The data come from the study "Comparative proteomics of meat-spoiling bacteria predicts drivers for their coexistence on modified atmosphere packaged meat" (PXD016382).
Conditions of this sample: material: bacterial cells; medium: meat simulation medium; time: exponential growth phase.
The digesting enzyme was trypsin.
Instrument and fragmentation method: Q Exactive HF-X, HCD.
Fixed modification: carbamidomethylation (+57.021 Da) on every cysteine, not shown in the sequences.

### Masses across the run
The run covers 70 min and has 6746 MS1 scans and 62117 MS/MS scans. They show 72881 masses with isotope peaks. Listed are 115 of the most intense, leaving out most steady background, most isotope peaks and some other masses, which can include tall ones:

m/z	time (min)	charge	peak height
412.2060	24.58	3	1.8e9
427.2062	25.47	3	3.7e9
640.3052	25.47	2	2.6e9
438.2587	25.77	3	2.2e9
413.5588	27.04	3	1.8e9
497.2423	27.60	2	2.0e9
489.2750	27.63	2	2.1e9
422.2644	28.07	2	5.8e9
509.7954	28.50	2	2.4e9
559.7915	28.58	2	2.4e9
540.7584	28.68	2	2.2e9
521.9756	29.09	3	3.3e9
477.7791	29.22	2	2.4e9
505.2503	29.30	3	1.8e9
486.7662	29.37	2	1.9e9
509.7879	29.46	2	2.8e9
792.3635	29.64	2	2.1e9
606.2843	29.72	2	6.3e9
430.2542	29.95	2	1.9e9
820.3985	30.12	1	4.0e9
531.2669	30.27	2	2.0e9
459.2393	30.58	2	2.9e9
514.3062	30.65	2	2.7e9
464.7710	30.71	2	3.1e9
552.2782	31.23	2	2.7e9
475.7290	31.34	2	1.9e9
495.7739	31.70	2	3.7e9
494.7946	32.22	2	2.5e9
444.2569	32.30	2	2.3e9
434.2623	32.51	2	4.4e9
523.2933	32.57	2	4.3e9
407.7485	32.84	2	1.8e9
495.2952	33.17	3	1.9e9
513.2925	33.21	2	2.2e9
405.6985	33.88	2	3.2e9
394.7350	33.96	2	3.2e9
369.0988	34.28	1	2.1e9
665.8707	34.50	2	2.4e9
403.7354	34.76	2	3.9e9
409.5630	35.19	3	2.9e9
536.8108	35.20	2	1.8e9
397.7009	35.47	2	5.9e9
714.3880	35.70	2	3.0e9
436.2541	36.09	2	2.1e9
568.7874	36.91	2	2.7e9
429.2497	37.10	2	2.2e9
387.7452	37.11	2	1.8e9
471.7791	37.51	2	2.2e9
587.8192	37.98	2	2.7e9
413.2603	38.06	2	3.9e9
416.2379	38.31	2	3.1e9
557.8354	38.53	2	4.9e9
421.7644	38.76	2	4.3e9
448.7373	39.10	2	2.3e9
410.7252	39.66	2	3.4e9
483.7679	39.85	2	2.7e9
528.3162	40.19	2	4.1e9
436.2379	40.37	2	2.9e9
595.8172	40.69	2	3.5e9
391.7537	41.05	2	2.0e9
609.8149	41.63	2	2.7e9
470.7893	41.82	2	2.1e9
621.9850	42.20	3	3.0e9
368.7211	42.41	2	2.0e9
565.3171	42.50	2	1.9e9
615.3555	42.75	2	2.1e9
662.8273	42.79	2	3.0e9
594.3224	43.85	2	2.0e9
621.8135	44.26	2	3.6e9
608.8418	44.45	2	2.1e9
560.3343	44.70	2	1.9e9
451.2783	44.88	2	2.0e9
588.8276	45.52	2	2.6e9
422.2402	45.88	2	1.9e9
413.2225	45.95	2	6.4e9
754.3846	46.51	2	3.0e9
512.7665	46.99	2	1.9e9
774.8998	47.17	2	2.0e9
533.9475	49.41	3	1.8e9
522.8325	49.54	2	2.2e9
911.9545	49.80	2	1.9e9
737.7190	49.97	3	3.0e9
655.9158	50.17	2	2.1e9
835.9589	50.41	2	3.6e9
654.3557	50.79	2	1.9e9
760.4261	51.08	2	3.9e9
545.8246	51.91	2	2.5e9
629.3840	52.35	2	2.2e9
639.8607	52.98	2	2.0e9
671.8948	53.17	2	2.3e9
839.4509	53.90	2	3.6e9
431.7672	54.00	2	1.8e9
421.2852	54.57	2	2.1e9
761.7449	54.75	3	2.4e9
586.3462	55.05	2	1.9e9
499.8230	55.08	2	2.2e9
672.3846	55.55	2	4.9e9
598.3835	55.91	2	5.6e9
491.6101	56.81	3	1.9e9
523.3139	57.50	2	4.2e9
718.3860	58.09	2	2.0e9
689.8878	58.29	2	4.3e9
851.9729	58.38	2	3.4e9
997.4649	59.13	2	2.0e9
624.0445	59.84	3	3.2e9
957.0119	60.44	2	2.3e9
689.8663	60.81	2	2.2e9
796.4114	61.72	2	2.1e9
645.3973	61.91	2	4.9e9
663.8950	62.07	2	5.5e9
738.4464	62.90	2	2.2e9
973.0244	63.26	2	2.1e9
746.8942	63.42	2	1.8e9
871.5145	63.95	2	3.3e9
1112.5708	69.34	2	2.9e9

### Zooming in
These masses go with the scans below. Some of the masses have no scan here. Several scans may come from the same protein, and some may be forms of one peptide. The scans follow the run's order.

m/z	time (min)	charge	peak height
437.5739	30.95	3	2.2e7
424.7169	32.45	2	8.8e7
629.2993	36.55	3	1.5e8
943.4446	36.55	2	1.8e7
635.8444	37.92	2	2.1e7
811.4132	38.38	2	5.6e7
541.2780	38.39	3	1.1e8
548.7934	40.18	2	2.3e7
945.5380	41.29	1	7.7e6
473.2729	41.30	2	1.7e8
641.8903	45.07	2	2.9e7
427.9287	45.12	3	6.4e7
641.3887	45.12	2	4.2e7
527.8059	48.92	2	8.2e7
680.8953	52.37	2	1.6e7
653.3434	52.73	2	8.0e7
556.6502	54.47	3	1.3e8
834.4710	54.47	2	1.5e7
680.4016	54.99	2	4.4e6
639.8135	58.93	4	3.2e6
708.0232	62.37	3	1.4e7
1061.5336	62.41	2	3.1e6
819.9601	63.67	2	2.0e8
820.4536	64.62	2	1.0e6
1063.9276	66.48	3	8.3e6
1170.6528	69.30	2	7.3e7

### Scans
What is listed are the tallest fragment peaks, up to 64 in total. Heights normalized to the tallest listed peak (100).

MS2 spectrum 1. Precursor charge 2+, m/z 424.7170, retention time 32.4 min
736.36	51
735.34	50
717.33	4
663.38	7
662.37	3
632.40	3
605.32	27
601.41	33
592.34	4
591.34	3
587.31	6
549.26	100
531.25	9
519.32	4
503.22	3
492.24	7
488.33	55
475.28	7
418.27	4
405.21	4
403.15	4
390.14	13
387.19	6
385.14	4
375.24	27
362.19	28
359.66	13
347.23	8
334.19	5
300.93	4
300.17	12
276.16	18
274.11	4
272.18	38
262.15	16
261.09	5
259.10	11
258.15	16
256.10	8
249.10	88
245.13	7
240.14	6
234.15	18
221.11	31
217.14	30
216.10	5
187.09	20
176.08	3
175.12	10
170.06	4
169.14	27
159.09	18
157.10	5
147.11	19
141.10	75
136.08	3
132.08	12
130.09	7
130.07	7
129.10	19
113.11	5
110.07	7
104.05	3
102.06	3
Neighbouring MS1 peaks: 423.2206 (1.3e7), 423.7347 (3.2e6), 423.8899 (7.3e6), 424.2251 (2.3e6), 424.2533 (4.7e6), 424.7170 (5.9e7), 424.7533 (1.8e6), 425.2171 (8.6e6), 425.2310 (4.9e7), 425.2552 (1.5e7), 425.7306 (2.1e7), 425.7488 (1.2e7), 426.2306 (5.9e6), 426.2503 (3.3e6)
Best match: LWGSEEK (confidence 0.99)
Marked peaks: 549.26 = y5; 735.34 = y6; 272.18 = a2; 147.11 = y1; 129.10 = y1-H2O; 276.16 = y2; 159.09 = Imm-W; 258.15 = y2-H2O; 359.66 = y6-NH3++; 300.17 = b2; 531.25 = y5-H2O; 256.10 = internal GSE-H2O; 130.09 = y1-NH3; 492.24 = y4; 387.19 = y3-H2O; 274.11 = internal GSE; 403.15 = internal GSEE; 405.21 = y3; 717.33 = y6-H2O; 102.06 = Imm-E
Likely also present: IMEEISK [z=2] - 234.15 = y2; 347.23 = y3; 503.22 = b4; 605.32 = y5; 736.36 = y6

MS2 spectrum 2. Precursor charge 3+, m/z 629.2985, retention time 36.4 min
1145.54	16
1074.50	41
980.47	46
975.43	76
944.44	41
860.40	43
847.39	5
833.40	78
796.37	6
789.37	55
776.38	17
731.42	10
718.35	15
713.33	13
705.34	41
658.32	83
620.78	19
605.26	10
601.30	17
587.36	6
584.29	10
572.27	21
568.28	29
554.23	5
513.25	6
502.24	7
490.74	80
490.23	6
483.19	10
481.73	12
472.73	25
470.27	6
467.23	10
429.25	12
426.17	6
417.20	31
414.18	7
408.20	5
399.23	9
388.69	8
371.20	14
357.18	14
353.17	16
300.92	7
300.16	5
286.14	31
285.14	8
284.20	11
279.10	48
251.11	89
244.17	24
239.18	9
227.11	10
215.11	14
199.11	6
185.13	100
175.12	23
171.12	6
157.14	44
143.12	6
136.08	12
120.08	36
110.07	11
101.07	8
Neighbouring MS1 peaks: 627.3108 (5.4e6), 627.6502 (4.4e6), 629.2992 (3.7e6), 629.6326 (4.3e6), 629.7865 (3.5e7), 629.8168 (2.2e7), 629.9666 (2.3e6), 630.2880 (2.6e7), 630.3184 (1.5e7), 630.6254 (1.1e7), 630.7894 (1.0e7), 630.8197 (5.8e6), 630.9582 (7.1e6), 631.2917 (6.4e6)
Best match: FHEVAETQPELDDEAR (confidence 0.90)
Marked peaks: 944.44 = y8; 120.08 = Imm-F; 472.73 = y8++; 175.12 = y1; 718.35 = y6; 713.33 = b6; 110.07 = Imm-H; 584.29 = b5; 605.26 = y5; 101.07 = Imm-Q; 285.14 = b2; 414.18 = b3; 513.25 = b4; 490.23 = y4; 796.37 = b7-H2O; 847.39 = y7
Likely also present: IAVDAMGGDNAPK [z=2] - 185.13 = b2; 244.17 = y2; 284.20 = b3; 399.23 = b4; 429.25 = y4; 470.27 = b5; 601.30 = y6; 658.32 = y7; 789.37 = y8; 860.40 = y9; 975.43 = y10; 1074.50 = y11; 1145.54 = y12

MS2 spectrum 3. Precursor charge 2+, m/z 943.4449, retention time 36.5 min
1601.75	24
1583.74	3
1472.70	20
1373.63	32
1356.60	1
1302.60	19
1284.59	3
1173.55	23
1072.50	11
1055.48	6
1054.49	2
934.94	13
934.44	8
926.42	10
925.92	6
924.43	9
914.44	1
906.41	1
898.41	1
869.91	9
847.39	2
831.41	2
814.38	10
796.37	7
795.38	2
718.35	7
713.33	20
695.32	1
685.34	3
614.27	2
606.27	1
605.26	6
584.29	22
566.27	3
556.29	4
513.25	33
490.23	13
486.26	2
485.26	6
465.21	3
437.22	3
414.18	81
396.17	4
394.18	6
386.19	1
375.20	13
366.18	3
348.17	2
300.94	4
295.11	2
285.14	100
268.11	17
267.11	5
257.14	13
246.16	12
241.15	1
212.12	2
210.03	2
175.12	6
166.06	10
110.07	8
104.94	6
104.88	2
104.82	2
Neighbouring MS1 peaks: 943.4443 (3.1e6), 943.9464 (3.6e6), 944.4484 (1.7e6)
The same neutral mass as scan 2, in a different charge state and at about the same time. Shared peaks include scan 2's b4, b5, b6, y1, y4, y5, y6 and y7.
Best match: FHEVAETQPELDDEAR (confidence 0.99)
Marked peaks: 285.14 = b2; 414.18 = b3; 513.25 = b4; 1373.63 = y12; 1601.75 = y14; 1173.55 = y10; 584.29 = b5; 713.33 = b6; 1472.70 = y13; 1302.60 = y11; 257.14 = a2; 934.94 = prec-NH3++; 490.23 = y4; 375.20 = y3; 246.16 = y2; 1072.50 = y9; 814.38 = b7; 869.91 = y15++; 924.43 = b8-H2O; 110.07 = Imm-H; 934.44 = prec-H2O++; 718.35 = y6; 796.37 = b7-H2O; 1055.48 = y9-NH3; 175.12 = y1; 605.26 = y5; 267.11 = internal HE; 396.17 = b3-H2O; 556.29 = a5; 366.18 = internal HEV; 685.34 = a6; 437.22 = internal HEVA; 1284.59 = y11-H2O; 1583.74 = y14-H2O; 1054.49 = y9-H2O; 847.39 = y7; 348.17 = internal HEV-H2O; 1356.60 = y12-NH3; 386.19 = a3; 695.32 = b6-H2O

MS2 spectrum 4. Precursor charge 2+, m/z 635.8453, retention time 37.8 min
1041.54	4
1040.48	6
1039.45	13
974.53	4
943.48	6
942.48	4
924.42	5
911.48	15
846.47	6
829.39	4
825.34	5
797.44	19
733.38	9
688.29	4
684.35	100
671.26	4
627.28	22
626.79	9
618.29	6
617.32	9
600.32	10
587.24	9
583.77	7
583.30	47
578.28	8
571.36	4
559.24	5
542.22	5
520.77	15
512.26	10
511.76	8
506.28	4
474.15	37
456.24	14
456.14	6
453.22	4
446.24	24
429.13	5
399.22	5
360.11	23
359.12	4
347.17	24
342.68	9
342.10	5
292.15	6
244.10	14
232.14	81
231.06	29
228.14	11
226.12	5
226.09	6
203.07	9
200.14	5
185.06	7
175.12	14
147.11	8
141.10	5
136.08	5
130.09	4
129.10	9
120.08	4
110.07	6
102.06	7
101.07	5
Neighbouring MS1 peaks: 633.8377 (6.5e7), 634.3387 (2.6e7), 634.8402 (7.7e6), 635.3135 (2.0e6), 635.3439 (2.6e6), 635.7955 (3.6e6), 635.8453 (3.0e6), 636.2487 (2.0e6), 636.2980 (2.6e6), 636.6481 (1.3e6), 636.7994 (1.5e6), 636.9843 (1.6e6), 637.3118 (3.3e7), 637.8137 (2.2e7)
Best match: APQQIATDLGEK (confidence 0.90)
Marked peaks: 600.32 = y11++; 733.38 = y7; 129.10 = y1-H2O; 147.11 = y1; 102.06 = Imm-E; 846.47 = y8; 141.10 = a2; 101.07 = Imm-Q; 130.09 = y1-NH3; 974.53 = y9

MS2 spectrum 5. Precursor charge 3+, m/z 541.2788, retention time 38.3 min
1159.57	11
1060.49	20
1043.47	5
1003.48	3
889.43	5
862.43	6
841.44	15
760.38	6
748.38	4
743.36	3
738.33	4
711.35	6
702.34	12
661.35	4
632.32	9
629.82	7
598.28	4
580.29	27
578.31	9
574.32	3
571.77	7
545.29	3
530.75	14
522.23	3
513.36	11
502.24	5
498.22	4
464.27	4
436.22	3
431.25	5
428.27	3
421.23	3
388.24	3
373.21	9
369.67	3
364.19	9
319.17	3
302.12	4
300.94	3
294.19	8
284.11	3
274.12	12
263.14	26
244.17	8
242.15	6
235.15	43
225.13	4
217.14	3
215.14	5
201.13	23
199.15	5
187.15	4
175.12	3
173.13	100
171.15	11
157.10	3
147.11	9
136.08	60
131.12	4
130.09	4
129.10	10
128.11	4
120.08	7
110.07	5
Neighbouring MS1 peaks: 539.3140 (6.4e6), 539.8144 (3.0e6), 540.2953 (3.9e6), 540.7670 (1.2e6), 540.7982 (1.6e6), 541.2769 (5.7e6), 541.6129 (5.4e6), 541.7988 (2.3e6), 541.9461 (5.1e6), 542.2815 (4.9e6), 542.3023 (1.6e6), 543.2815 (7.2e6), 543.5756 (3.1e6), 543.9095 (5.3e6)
Best match: SLYVVGNEQSNHFK (confidence 0.99)
Marked peaks: 173.13 = a2; 136.08 = Imm-Y; 235.15 = internal YV-CO; 580.29 = y10++; 263.14 = internal YV; 201.13 = b2; 1060.49 = y9; 530.75 = y9++; 1159.57 = y10; 171.15 = internal VV-CO; 129.10 = y1-H2O; 364.19 = b3; 147.11 = y1; 632.32 = y5; 294.19 = y2; 120.08 = Imm-F; 571.77 = y10-NH3++; 629.82 = y11++; 760.38 = y6; 711.35 = y12++; 110.07 = Imm-H; 889.43 = y7; 502.24 = y8++; 199.15 = internal VV; 431.25 = y3; 1043.47 = y9-NH3; 130.09 = y1-NH3; 522.23 = y9-NH3++; 1003.48 = y8; 545.29 = y4; 157.10 = internal VG; 743.36 = y6-NH3; 436.22 = y7-H2O++

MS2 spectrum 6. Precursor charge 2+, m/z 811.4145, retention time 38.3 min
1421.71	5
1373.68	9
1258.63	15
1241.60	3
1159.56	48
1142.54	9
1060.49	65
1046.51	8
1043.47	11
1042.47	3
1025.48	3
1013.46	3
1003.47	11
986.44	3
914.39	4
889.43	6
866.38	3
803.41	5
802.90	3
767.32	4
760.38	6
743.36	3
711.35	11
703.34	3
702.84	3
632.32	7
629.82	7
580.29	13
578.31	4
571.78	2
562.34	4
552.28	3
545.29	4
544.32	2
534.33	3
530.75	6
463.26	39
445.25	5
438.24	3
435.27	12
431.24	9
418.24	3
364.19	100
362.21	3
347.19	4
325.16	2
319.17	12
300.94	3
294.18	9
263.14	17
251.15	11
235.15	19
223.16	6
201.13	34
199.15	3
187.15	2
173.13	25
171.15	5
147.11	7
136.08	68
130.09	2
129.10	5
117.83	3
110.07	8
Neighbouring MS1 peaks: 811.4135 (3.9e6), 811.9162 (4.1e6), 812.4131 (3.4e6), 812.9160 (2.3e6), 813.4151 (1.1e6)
The same neutral mass as scan 5, in a different charge state and at about the same time. Shared peaks include that scan's y7, y8, y9, y9++, y10, y10++, y11++ and y12++.
Best match: SLYVVGNEQSNHFK (confidence 0.99)
Marked peaks: 364.19 = b3; 136.08 = Imm-Y; 1060.49 = y9; 1159.56 = y10; 463.26 = b4; 201.13 = b2; 173.13 = a2; 235.15 = internal YV-CO; 263.14 = internal YV; 1258.63 = y11; 580.29 = y10++; 435.27 = a4; 1043.47 = y9-NH3; 1003.47 = y8; 711.35 = y12++; 294.18 = y2; 1142.54 = y10-NH3; 431.24 = y3; 110.07 = Imm-H; 632.32 = y5; 629.82 = y11++; 147.11 = y1; 530.75 = y9++; 889.43 = y7; 760.38 = y6; 445.25 = b4-H2O; 129.10 = y1-H2O; 803.41 = prec-NH3++ isotope; 171.15 = internal VV-CO; 1421.71 = y12; 545.29 = y4; 703.34 = y12-NH3++ isotope; 1241.60 = y11-NH3; 362.21 = internal YVV; 802.90 = prec-NH3++; 986.44 = y8-NH3; 702.84 = y12-NH3++; 1042.47 = y9-H2O; 743.36 = y6-NH3; 199.15 = internal VV; 130.09 = y1-NH3; 544.32 = b5-H2O; 571.78 = y10-NH3++

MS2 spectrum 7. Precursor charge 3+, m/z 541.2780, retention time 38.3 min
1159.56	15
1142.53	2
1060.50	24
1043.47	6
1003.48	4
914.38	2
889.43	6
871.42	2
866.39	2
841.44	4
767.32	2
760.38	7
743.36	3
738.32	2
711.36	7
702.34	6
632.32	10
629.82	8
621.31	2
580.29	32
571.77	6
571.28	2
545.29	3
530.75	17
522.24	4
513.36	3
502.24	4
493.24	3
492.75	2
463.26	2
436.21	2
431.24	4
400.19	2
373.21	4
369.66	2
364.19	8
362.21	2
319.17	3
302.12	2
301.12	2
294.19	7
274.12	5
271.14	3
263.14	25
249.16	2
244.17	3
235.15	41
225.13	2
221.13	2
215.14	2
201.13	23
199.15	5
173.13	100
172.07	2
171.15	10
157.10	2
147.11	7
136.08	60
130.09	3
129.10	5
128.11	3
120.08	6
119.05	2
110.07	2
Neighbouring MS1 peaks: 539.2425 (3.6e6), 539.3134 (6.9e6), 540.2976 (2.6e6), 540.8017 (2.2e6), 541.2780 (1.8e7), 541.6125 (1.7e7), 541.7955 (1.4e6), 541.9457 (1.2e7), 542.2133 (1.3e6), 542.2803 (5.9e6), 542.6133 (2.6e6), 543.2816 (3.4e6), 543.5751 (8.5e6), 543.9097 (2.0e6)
The same neutral mass as scan 6, in a different charge state and at about the same time. Recurring here: that scan's y7, y8, y9, y9++, y10, y10++, y11++ and y12++.
Best match: SLYVVGNEQSNHFK (confidence 0.99)
Marked peaks: 173.13 = a2; 136.08 = Imm-Y; 235.15 = internal YV-CO; 580.29 = y10++; 263.14 = internal YV; 1060.50 = y9; 201.13 = b2; 530.75 = y9++; 1159.56 = y10; 171.15 = internal VV-CO; 632.32 = y5; 364.19 = b3; 629.82 = y11++; 147.11 = y1; 760.38 = y6; 294.19 = y2; 711.36 = y12++; 571.77 = y10-NH3++; 1043.47 = y9-NH3; 120.08 = Imm-F; 889.43 = y7; 129.10 = y1-H2O; 199.15 = internal VV; 522.24 = y9-NH3++; 1003.48 = y8; 502.24 = y8++; 431.24 = y3; 130.09 = y1-NH3; 271.14 = internal VGN; 743.36 = y6-NH3; 545.29 = y4; 1142.53 = y10-NH3; 571.28 = y10-H2O++; 362.21 = internal YVV; 110.07 = Imm-H; 621.31 = y11-NH3++; 436.21 = y7-H2O++; 871.42 = y7-H2O; 400.19 = internal VGNE; 463.26 = b4; 172.07 = internal GN; 157.10 = internal VG; 301.12 = internal GNE

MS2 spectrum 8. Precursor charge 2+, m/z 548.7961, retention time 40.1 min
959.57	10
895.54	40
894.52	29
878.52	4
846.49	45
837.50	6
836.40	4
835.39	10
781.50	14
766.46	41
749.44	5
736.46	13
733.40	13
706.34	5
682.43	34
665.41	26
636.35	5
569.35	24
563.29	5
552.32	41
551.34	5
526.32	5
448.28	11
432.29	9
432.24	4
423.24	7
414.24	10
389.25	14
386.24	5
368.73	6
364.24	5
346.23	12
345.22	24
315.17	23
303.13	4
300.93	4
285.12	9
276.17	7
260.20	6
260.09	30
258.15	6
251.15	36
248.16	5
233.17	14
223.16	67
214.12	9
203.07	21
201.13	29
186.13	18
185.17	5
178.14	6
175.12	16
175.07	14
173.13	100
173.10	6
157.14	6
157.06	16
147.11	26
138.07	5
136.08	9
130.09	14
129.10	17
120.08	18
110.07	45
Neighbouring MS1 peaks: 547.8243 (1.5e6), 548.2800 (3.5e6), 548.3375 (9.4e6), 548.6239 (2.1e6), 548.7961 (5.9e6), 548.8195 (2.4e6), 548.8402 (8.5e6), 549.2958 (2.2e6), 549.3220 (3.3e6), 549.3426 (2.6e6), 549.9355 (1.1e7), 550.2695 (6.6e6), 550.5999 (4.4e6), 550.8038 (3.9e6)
Best match: SDGATLYITR (confidence 0.90)
Marked peaks: 766.46 = y6; 552.32 = y4; 260.09 = b3; 894.52 = y8; 665.41 = y5; 203.07 = b2; 175.12 = y1; 175.07 = a2; 389.25 = y3; 136.08 = Imm-Y; 276.17 = y2; 837.50 = y7
Likely also present: SLNVIHTALK [z=2] - 147.11 = y1; 201.13 = b2; 260.20 = y2; 315.17 = b3; 414.24 = b4; 432.29 = y4; 569.35 = y5; 682.43 = y6; 781.50 = y7; 895.54 = y8

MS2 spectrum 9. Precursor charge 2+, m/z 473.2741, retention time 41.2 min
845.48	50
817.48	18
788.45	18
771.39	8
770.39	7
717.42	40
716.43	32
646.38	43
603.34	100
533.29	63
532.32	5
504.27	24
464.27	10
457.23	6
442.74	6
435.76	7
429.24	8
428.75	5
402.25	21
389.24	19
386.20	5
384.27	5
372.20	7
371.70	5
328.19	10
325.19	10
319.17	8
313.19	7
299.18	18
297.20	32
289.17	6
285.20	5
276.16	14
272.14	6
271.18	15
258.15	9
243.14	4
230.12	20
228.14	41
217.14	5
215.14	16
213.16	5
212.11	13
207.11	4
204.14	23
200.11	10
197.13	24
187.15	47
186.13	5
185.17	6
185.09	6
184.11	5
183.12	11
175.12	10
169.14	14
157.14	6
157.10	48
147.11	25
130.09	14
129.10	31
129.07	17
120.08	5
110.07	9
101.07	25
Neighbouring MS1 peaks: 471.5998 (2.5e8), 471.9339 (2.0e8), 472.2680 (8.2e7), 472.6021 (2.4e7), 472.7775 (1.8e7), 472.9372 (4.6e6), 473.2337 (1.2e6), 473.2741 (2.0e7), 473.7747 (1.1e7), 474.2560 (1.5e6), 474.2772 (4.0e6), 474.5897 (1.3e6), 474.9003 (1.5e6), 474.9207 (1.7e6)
Best match: GATIVDLEK (confidence 0.99)
Marked peaks: 603.34 = y5; 716.43 = y6; 129.10 = y1-H2O; 147.11 = y1; 101.07 = a2; 504.27 = y4; 230.12 = b3; 389.24 = y3; 817.48 = y7; 129.07 = b2; 130.09 = y1-NH3; 276.16 = y2; 212.11 = b3-H2O; 464.27 = prec-H2O++; 328.19 = internal IVD; 325.19 = b4-H2O; 258.15 = y2-H2O; 429.24 = internal TIVD; 435.76 = y8-H2O++; 457.23 = internal VDLE

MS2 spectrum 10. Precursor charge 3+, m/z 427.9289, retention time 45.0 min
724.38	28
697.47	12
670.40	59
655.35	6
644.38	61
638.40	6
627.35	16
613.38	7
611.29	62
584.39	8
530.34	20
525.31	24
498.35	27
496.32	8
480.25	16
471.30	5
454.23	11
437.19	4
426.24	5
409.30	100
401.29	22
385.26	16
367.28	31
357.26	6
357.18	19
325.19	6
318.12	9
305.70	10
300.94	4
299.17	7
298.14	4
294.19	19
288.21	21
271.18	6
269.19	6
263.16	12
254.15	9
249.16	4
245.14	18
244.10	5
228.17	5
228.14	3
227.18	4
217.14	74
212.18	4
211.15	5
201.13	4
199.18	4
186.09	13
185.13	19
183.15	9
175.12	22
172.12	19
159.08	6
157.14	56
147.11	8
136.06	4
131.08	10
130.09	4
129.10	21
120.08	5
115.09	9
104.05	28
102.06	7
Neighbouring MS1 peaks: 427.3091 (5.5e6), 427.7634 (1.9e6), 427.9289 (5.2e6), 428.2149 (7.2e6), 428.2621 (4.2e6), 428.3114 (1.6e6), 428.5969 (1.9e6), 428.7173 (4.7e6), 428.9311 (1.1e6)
Best match: VKAEPINELLR (confidence 0.99)
Marked peaks: 644.38 = y5; 525.31 = b5; 175.12 = y1; 401.29 = y3; 288.21 = y2; 530.34 = y4; 627.35 = y5-NH3; 263.16 = b5++; 454.23 = internal EPIN; 254.15 = b5-H2O++; 102.06 = Imm-E; 325.19 = internal PIN; 271.18 = y2-NH3; 638.40 = b6; 426.24 = internal KAEP; 228.17 = b2; 211.15 = b2-NH3; 298.14 = internal AEP
Likely also present: ALGDIPLR [z=2] - 185.13 = b2; 357.18 = b4; 385.26 = y3; 498.35 = y4; 613.38 = y5; 670.40 = y6

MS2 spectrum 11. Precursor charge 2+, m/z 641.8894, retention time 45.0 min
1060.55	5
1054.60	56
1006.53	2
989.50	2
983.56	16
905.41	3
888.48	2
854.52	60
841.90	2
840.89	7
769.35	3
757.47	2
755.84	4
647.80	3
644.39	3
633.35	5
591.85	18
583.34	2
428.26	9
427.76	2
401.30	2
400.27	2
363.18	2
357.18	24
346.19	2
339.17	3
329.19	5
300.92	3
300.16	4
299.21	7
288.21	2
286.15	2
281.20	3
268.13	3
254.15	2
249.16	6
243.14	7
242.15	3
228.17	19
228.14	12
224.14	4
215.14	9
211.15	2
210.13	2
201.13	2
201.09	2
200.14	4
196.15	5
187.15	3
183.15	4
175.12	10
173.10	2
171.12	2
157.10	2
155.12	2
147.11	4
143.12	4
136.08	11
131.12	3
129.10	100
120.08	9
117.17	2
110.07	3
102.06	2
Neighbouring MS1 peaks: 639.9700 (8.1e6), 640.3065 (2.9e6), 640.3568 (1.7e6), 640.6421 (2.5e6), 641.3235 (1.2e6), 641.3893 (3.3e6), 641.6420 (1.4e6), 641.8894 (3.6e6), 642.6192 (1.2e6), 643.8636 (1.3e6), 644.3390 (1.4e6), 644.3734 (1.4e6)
Best match: VKAEPINELLR with an M+1 precursor (confidence 0.99)
Marked peaks: 854.52 = y7; 1054.60 = y9; 357.18 = internal INE; 228.17 = b2; 591.85 = y10++; 983.56 = y8; 228.14 = internal IN; 175.12 = y1; 428.26 = b4; 215.14 = internal EL-CO; 299.21 = b3; 243.14 = internal EL; 329.19 = internal KAE; 200.14 = internal KA; 644.39 = y5; 281.20 = b3-H2O; 339.17 = internal INE-H2O; 401.30 = y3; 427.76 = y7++; 201.09 = internal AE; 211.15 = b2-NH3; 254.15 = b5-H2O++; 102.06 = Imm-E; 757.47 = y6; 583.34 = y10-NH3++; 173.10 = internal AE-CO; 288.21 = y2

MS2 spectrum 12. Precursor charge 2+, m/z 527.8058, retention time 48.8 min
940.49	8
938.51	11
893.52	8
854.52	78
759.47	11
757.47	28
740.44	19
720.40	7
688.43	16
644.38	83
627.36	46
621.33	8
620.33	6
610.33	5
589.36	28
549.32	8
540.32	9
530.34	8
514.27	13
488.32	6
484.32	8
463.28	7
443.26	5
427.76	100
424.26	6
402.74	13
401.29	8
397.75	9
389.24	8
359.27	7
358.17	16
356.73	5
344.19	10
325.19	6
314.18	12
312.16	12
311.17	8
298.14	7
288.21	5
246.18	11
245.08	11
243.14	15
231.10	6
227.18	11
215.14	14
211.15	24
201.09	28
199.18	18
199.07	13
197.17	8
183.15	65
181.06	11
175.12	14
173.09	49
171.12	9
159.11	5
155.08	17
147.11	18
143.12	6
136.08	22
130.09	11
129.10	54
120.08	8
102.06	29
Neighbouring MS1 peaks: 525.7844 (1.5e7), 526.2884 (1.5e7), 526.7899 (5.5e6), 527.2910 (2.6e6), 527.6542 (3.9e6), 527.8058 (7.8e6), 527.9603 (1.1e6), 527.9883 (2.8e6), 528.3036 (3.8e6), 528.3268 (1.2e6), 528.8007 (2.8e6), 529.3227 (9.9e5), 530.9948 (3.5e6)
Against scan 10, this peptide measures about 227.17 Da lighter. Recurring here: that scan's y1, y2, y3, y4 and y5. Moved by the same mass: scan 10's b5 to 298.14 (b3 here).
Best match: AEPINELLR (confidence 0.99)
Marked peaks: 427.76 = y7++; 644.38 = y5; 854.52 = y7; 183.15 = internal PI-CO; 173.09 = a2; 627.36 = y5-NH3; 102.06 = Imm-E; 201.09 = b2; 757.47 = y6; 211.15 = internal PI; 740.44 = y6-NH3; 199.18 = internal LL-CO; 243.14 = internal EL; 175.12 = y1; 215.14 = internal EL-CO; 314.18 = y5-NH3++; 227.18 = internal LL; 530.34 = y4; 401.29 = y3; 298.14 = b3; 325.19 = internal PIN; 288.21 = y2

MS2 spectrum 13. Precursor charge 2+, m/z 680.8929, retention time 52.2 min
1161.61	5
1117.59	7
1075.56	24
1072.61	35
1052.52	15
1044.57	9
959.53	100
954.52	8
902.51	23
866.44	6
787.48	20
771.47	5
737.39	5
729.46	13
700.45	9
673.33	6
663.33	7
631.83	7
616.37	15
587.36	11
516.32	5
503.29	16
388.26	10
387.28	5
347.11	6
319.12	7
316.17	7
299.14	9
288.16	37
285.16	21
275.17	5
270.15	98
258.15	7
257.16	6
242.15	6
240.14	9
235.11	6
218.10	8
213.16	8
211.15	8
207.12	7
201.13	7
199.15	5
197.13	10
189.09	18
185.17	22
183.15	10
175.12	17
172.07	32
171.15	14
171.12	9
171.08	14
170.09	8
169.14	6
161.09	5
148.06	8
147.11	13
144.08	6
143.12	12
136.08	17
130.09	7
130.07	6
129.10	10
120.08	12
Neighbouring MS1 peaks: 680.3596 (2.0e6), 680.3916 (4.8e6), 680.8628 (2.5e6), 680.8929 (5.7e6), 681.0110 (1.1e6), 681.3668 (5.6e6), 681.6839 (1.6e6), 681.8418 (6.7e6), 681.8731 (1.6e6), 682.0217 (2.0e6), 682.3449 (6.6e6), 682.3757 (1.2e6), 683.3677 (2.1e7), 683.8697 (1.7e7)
Best match: STVIGN[+0.9840]SIAEIVR with an M+1 precursor (confidence 0.90)
Marked peaks: 959.53 = y9; 270.15 = b3-H2O; 288.16 = b3; 1072.61 = y10; 902.51 = y8; 185.17 = internal VI-CO; 787.48 = y7; 189.09 = b2; 175.12 = y1; 171.08 = b2-H2O; 143.12 = internal IG-CO; 587.36 = y5; 171.12 = internal IG; 700.45 = y6; 213.16 = internal VI; 201.13 = internal TV; 257.16 = y2-NH3; 387.28 = y3; 516.32 = y4; 161.09 = a2

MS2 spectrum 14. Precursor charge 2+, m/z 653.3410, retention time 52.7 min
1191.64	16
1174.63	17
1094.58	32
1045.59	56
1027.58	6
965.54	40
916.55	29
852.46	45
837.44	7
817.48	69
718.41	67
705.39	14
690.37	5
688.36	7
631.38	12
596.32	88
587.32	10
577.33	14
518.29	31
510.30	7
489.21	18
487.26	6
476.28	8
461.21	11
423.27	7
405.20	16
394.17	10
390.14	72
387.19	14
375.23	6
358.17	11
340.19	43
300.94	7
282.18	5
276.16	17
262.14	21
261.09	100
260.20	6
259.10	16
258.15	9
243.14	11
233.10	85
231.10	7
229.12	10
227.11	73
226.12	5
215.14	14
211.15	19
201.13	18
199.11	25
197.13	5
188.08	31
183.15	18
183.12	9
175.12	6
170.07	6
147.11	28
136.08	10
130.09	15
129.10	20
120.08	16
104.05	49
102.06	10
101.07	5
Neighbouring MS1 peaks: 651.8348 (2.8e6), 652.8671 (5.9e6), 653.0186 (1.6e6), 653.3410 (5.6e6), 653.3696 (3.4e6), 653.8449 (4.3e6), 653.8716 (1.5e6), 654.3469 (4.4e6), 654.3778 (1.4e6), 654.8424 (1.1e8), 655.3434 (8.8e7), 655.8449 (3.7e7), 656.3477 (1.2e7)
Best match: MEEVVSILEEK (confidence 0.99)
Marked peaks: 261.09 = b2; 233.10 = a2; 390.14 = b3; 817.48 = y7; 718.41 = y6; 1045.59 = y9; 104.05 = Imm-M; 518.29 = y4; 916.55 = y8; 147.11 = y1; 129.10 = y1-H2O; 489.21 = b4; 201.13 = internal SI; 1174.63 = y10; 276.16 = y2; 405.20 = y3; 259.10 = internal EE; 130.09 = y1-NH3; 215.14 = internal LE-CO; 387.19 = y3-H2O; 631.38 = y5; 461.21 = a4; 358.17 = internal EEV; 243.14 = internal LE; 102.06 = Imm-E; 229.12 = internal EV; 258.15 = y2-H2O; 183.12 = internal SI-H2O; 231.10 = internal EE-CO; 1027.58 = y9-H2O

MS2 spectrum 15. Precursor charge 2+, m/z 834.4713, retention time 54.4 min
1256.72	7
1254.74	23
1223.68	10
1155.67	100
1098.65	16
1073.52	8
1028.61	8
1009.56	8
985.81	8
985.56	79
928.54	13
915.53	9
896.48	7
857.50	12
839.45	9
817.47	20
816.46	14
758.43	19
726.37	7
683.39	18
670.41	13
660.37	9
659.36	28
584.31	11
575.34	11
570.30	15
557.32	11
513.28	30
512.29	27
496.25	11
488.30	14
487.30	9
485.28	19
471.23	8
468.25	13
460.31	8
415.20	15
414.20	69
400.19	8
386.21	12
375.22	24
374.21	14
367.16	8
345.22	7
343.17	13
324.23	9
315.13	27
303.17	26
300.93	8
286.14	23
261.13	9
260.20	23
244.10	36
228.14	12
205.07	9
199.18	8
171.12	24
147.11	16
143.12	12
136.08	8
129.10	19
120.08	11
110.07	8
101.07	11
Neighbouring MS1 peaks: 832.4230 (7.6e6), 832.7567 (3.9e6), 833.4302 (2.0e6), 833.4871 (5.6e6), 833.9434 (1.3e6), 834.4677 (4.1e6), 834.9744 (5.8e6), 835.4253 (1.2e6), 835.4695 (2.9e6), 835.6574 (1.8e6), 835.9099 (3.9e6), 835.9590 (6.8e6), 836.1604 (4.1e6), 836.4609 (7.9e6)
Best match: VADQVGIGAVVFHDLK (confidence 0.99)
Marked peaks: 1155.67 = y11; 985.56 = y9; 414.20 = b4; 244.10 = internal DQ; 513.28 = b5; 659.36 = y5; 512.29 = y4; 315.13 = internal ADQ; 171.12 = b2; 260.20 = y2; 1254.74 = y12; 286.14 = b3; 758.43 = y6; 485.28 = a5; 129.10 = y1-H2O; 683.39 = y13-NH3++; 147.11 = y1; 1098.65 = y10; 570.30 = b6; 928.54 = y8; 343.17 = internal DQV; 857.50 = y7; 386.21 = a4; 143.12 = a2; 228.14 = internal QV; 120.08 = Imm-F; 101.07 = Imm-Q; 496.25 = b5-NH3; 110.07 = Imm-H; 400.19 = internal DQVG

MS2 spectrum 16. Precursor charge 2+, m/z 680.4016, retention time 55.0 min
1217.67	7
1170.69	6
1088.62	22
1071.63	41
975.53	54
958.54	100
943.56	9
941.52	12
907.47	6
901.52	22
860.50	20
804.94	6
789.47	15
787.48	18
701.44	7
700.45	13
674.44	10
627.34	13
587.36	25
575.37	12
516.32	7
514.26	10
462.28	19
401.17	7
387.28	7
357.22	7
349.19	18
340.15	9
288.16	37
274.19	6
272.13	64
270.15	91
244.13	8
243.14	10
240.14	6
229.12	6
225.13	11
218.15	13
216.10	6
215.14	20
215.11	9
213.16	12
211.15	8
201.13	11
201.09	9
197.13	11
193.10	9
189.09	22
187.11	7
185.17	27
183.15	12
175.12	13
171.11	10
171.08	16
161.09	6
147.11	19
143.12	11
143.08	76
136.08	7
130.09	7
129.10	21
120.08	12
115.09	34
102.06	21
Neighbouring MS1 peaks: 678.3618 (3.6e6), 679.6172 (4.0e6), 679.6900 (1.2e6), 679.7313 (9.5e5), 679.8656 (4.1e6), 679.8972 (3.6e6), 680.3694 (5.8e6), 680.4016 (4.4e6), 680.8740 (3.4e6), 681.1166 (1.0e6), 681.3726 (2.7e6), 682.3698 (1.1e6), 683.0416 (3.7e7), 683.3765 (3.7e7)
Best match: STVIGNSIAEIVR with an M+1 precursor (confidence 0.90)
Marked peaks: 958.54 = y9; 270.15 = b3-H2O; 1071.63 = y10; 288.16 = b3; 587.36 = y5; 901.52 = y8; 189.09 = b2; 102.06 = Imm-E; 787.48 = y7; 171.08 = b2-H2O; 175.12 = y1; 700.45 = y6; 941.52 = y9-NH3; 387.28 = y3; 516.32 = y4; 1170.69 = y11; 274.19 = y2; 161.09 = a2

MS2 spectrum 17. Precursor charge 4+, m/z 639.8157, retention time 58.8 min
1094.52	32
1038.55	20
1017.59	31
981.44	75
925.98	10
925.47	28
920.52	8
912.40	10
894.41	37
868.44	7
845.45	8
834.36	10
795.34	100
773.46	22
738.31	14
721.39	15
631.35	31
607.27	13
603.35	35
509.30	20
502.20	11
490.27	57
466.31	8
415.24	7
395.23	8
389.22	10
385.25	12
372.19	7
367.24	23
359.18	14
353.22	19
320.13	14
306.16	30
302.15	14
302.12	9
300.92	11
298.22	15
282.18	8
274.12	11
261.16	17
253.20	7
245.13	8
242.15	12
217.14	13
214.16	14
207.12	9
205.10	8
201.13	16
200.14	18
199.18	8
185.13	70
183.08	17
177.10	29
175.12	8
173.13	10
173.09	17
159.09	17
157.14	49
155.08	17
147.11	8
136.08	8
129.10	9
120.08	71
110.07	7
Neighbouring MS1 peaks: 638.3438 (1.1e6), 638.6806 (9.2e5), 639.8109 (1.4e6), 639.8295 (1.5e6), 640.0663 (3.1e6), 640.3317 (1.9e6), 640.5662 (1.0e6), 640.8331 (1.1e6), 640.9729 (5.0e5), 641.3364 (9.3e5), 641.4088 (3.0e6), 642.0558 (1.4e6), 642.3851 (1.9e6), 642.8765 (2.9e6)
Best match: EAGFDWAEDMHHIPFGLITQGGK (confidence 0.90)
Marked peaks: 120.08 = Imm-F; 490.27 = y5; 603.35 = y6; 1017.59 = y10; 773.46 = y8; 509.30 = y10++; 261.16 = y3; 159.09 = Imm-W; 173.09 = a2; 183.08 = b2-H2O; 320.13 = internal GFD; 302.15 = internal PFG; 502.20 = b5-H2O; 925.98 = y17++; 389.22 = y4; 129.10 = y1-H2O; 147.11 = y1; 372.19 = y4-NH3; 110.07 = Imm-H; 415.24 = internal IPFG
Likely also present: ALLSVGMWDMR [z=2] - 175.12 = y1; 185.13 = b2; 298.22 = b3; 306.16 = y2; 385.25 = b4; 795.34 = y6; 894.41 = y7; 981.44 = y8; 1094.52 = y9

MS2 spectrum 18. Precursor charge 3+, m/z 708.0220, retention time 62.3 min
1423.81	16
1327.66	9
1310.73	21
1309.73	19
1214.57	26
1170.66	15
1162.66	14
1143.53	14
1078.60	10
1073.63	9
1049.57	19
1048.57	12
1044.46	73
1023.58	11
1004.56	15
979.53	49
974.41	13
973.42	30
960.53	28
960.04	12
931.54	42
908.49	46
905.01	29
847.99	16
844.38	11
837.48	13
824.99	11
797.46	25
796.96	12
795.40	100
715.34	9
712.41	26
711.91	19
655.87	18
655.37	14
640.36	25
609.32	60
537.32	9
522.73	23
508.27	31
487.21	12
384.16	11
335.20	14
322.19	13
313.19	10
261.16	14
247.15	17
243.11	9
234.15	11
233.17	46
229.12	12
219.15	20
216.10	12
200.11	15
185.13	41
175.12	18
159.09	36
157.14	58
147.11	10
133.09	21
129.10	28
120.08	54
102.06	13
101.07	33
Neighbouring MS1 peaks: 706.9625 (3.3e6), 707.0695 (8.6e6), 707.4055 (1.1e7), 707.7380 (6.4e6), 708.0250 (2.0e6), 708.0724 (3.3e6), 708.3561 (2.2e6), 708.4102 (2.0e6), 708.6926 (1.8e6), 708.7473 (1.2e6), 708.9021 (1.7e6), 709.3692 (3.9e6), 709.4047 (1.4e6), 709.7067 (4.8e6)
Best match: KLEDNDEEAVALWTWFR (confidence 0.99)
Marked peaks: 795.40 = y5; 1044.46 = b9; 609.32 = y4; 157.14 = internal AL-CO; 120.08 = Imm-F; 979.53 = y7; 908.49 = y6; 185.13 = internal AL; 159.09 = Imm-W; 508.27 = y3; 973.42 = b8; 1214.57 = b11; 522.73 = b9++; 175.12 = y1; 1143.53 = b10; 102.06 = Imm-E; 322.19 = y2; 487.21 = b8++; 844.38 = b7; 1078.60 = y8; 715.34 = b6; 1327.66 = b12

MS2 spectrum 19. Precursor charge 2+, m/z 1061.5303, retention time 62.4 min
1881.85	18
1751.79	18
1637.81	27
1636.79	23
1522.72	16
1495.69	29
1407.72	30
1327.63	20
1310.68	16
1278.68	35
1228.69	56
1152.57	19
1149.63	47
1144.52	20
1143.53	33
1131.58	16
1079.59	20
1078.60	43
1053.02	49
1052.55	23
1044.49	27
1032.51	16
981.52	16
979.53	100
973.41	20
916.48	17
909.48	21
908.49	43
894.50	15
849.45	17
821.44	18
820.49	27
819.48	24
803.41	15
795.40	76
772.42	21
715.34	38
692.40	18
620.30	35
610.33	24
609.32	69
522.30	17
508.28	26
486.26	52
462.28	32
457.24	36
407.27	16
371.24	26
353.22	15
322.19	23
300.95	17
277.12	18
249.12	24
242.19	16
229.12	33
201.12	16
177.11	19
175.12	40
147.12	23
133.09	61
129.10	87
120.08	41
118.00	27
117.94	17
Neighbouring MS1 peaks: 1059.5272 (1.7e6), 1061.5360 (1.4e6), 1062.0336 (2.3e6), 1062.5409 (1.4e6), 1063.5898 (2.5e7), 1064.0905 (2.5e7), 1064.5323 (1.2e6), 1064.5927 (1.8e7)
The same neutral mass as scan 18, in a different charge state and at about the same time. Recurring here: scan 18's y1, y2, y3, y4, y5, y6, y7 and y8.
Best match: KLEDNDEEAVALWTWFR (confidence 0.99)
Marked peaks: 979.53 = y7; 795.40 = y5; 609.32 = y4; 486.26 = b4; 1053.02 = prec-NH3++; 1149.63 = y9; 908.49 = y6; 1078.60 = y8; 120.08 = Imm-F; 175.12 = y1; 715.34 = b6; 1278.68 = y10; 1143.53 = b10; 1407.72 = y11; 508.28 = y3; 371.24 = b3; 1636.79 = y13; 322.19 = y2; 973.41 = b8; 242.19 = b2; 353.22 = b3-H2O

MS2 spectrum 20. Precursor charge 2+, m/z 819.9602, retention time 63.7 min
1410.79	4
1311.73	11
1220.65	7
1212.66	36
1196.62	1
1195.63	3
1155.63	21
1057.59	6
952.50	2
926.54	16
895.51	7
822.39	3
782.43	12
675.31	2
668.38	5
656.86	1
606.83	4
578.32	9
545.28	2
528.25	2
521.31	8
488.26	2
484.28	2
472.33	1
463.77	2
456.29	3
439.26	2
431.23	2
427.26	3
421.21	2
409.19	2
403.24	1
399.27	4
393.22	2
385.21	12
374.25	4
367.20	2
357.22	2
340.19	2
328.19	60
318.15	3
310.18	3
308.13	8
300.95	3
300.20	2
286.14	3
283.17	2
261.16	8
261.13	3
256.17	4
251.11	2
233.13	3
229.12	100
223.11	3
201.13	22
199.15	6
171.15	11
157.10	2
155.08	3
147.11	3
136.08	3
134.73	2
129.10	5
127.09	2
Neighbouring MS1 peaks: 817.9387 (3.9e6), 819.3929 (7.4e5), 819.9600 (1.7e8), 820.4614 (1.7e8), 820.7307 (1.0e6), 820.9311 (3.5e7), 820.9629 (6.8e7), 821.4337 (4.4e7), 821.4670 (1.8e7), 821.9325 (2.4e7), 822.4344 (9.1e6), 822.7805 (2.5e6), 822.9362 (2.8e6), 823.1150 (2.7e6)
Best match: IDVVGPYLNFFLNK (confidence 0.80) / VEVVGPYLNFFLNK (confidence 0.10)
Different peptides fit this precursor.
Marked peaks under the best match: 229.12 = b2; 328.19 = b3; 1212.66 = y10; 201.13 = a2; 1155.63 = y9; 782.43 = y6; 171.15 = internal VV-CO; 1311.73 = y11; 578.32 = y9++; 261.16 = y2; 521.31 = y4; 895.51 = y7; 199.15 = internal VV; 129.10 = y1-H2O; 668.38 = y5; 606.83 = y10++; 1410.79 = y12; 399.27 = a4; 256.17 = internal VVG; 318.15 = internal GPY; 1195.63 = y10-NH3; 136.08 = Imm-Y; 310.18 = b3-H2O; 427.26 = b4; 456.29 = a5; 147.11 = y1; 233.13 = internal PY-CO; 155.08 = internal GP; 261.13 = internal PY; 484.28 = b5; 357.22 = y3-NH3; 300.20 = a3; 157.10 = internal VG; 409.19 = internal NFF; 488.26 = internal PYLN; 431.23 = internal GPYL; 127.09 = internal GP-CO

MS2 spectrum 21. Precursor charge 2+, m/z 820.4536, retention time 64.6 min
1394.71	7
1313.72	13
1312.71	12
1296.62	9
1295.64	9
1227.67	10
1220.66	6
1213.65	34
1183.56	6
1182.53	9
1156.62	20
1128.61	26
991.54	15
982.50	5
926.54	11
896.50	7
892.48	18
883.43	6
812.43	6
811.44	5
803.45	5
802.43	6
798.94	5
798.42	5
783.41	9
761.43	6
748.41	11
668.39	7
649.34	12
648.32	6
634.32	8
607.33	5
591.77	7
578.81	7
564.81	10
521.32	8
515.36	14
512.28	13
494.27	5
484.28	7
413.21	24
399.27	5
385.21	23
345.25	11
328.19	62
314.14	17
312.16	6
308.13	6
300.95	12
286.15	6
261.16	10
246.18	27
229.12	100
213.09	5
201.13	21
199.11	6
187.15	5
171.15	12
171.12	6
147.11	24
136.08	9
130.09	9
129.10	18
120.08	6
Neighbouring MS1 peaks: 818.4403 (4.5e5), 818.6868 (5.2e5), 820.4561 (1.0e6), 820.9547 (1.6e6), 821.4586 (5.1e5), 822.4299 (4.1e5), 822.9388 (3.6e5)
Best match: VEVVGPYLN[+0.9840]FFLNK (confidence 0.99)
Marked peaks: 229.12 = b2; 328.19 = b3; 1213.65 = y10; 147.11 = y1; 385.21 = internal EVVG; 201.13 = a2; 1156.62 = y9; 129.10 = y1-H2O; 1313.72 = y11 isotope; 1312.71 = y11; 261.16 = y2; 783.41 = y6; 136.08 = Imm-Y; 130.09 = y1-NH3; 521.32 = y4; 484.28 = b5; 668.39 = y5; 578.81 = y9++; 896.50 = y7; 120.08 = Imm-F; 811.44 = prec-H2O++; 607.33 = y10++

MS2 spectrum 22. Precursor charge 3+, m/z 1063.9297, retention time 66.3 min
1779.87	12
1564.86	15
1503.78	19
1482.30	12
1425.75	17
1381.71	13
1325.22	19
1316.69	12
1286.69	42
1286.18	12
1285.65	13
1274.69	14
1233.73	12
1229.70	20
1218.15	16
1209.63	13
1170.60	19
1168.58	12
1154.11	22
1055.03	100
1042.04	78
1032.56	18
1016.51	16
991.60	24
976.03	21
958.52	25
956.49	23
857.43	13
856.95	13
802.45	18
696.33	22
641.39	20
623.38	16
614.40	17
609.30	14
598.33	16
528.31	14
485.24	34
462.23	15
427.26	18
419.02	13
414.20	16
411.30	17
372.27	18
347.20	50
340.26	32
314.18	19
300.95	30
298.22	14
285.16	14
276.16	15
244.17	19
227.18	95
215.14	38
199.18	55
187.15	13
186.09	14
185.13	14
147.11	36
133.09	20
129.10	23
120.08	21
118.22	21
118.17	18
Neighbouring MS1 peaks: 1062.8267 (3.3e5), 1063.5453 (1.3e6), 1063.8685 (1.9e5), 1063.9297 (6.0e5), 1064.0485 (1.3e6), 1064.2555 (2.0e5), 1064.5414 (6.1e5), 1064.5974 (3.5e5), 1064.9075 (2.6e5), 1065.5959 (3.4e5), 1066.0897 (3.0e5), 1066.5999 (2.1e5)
Best match: LIIAETLQDQIGDTLTTEEIYTLLEKPK with an M+1 precursor (confidence 0.99)
Marked peaks: 227.18 = b2; 199.18 = a2; 147.11 = y1; 485.24 = internal LQDQ; 340.26 = b3; 991.60 = y8; 129.10 = y1-H2O; 1154.11 = y20++; 976.03 = y17++; 641.39 = b6; 314.18 = internal IAE; 244.17 = y2; 1325.22 = y23++; 427.26 = internal IIAE; 372.27 = y3; 614.40 = y5; 411.30 = b4; 414.20 = internal DQIG; 1218.15 = y21++; 623.38 = b6-H2O; 1564.86 = y13; 298.22 = internal IIA; 1274.69 = y22++; 1209.63 = y21-NH3++; 1233.73 = y10

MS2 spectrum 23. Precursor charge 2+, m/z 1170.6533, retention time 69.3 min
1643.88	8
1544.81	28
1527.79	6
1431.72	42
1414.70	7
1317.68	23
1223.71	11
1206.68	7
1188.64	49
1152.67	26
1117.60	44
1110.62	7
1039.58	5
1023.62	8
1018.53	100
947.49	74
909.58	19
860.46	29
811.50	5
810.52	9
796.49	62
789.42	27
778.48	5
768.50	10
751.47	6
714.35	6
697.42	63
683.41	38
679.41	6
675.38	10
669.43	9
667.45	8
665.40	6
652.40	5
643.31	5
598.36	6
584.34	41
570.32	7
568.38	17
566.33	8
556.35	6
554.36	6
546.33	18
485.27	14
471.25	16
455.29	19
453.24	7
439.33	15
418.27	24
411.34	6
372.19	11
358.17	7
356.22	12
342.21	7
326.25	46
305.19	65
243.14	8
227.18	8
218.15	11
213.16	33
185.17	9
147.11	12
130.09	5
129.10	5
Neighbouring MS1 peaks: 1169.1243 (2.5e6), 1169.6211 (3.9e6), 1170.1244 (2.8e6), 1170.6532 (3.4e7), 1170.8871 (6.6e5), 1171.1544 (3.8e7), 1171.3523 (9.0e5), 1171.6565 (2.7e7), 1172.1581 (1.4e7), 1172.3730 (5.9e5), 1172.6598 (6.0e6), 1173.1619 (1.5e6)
Best match: IVLLEEVLNEAVASANEQISAK (confidence 0.99)
Marked peaks: 1018.53 = y10; 947.49 = y9; 305.19 = y3; 697.42 = b6; 796.49 = b7; 1188.64 = y12; 326.25 = b3; 1117.60 = y11; 1431.72 = y14; 213.16 = b2; 860.46 = y8; 1544.81 = y15; 789.42 = y7; 1152.67 = b10; 418.27 = y4; 1317.68 = y13; 455.29 = internal VLLE; 909.58 = b8; 546.33 = y5; 568.38 = b5; 471.25 = internal LEEV; 439.33 = b4; 485.27 = internal LLEE; 356.22 = internal LLE; 147.11 = y1; 1223.71 = b11; 218.15 = y2; 675.38 = y6; 768.50 = a7; 185.17 = a2; 669.43 = a6; 1023.62 = b9; 227.18 = internal LL; 243.14 = internal LE; 1643.88 = y16; 1414.70 = y14-NH3; 358.17 = internal EEV; 1206.68 = b11-NH3; 342.21 = internal EVL; 1527.79 = y15-NH3; 411.34 = a4; 679.41 = b6-H2O; 129.10 = y1-H2O; 778.48 = b7-H2O; 130.09 = y1-NH3

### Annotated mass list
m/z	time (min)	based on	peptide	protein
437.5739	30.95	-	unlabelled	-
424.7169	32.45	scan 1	LWGSEEK	argS
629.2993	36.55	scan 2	FHEVAETQPELDDEAR	argS
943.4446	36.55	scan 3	FHEVAETQPELDDEAR	argS
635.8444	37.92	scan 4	APQQIATDLGEK	argS
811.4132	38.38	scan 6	SLYVVGNEQSNHFK	argS
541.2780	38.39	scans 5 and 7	SLYVVGNEQSNHFK	argS
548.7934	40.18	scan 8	SDGATLYITR	argS
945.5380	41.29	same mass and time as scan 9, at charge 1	GATIVDLEK	argS
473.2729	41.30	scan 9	GATIVDLEK	argS
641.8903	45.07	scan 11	VKAEPINELLR with an M+1 precursor	argS
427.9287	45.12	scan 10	VKAEPINELLR	argS
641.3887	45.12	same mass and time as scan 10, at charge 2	VKAEPINELLR	argS
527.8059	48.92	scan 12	AEPINELLR	argS
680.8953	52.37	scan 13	STVIGN[+0.9840]SIAEIVR with an M+1 precursor	argS
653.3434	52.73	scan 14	MEEVVSILEEK	argS
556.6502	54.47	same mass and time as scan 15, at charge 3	VADQVGIGAVVFHDLK	argS
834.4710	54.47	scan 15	VADQVGIGAVVFHDLK	argS
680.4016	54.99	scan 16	STVIGNSIAEIVR with an M+1 precursor	argS
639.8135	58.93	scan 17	EAGFDWAEDMHHIPFGLITQGGK	argS
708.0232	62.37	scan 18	KLEDNDEEAVALWTWFR	argS
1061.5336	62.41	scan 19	KLEDNDEEAVALWTWFR	argS
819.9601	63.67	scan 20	IDVVGPYLNFFLNK (uncertain)	-
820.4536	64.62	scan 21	VEVVGPYLN[+0.9840]FFLNK	argS
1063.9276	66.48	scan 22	LIIAETLQDQIGDTLTTEEIYTLLEKPK with an M+1 precursor	argS
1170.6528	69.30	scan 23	IVLLEEVLNEAVASANEQISAK	argS

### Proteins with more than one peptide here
- Scans 1, 2, 3, 4, 5, 6, 7, 8, 9, 10, 11, 12, 13, 14, 15, 16, 17, 18, 19, 21, 22 and 23: 16 peptides of Arginine--tRNA ligase (argS, A0AAW8RDA5). These scans cover residues 5-32, 53-64, 73-86, 135-147, 175-192, 197-212, 217-233, 264-274, 282-290, 301-310, 327-340, 348-370, 379-400 and 410-425 of its 563 residues.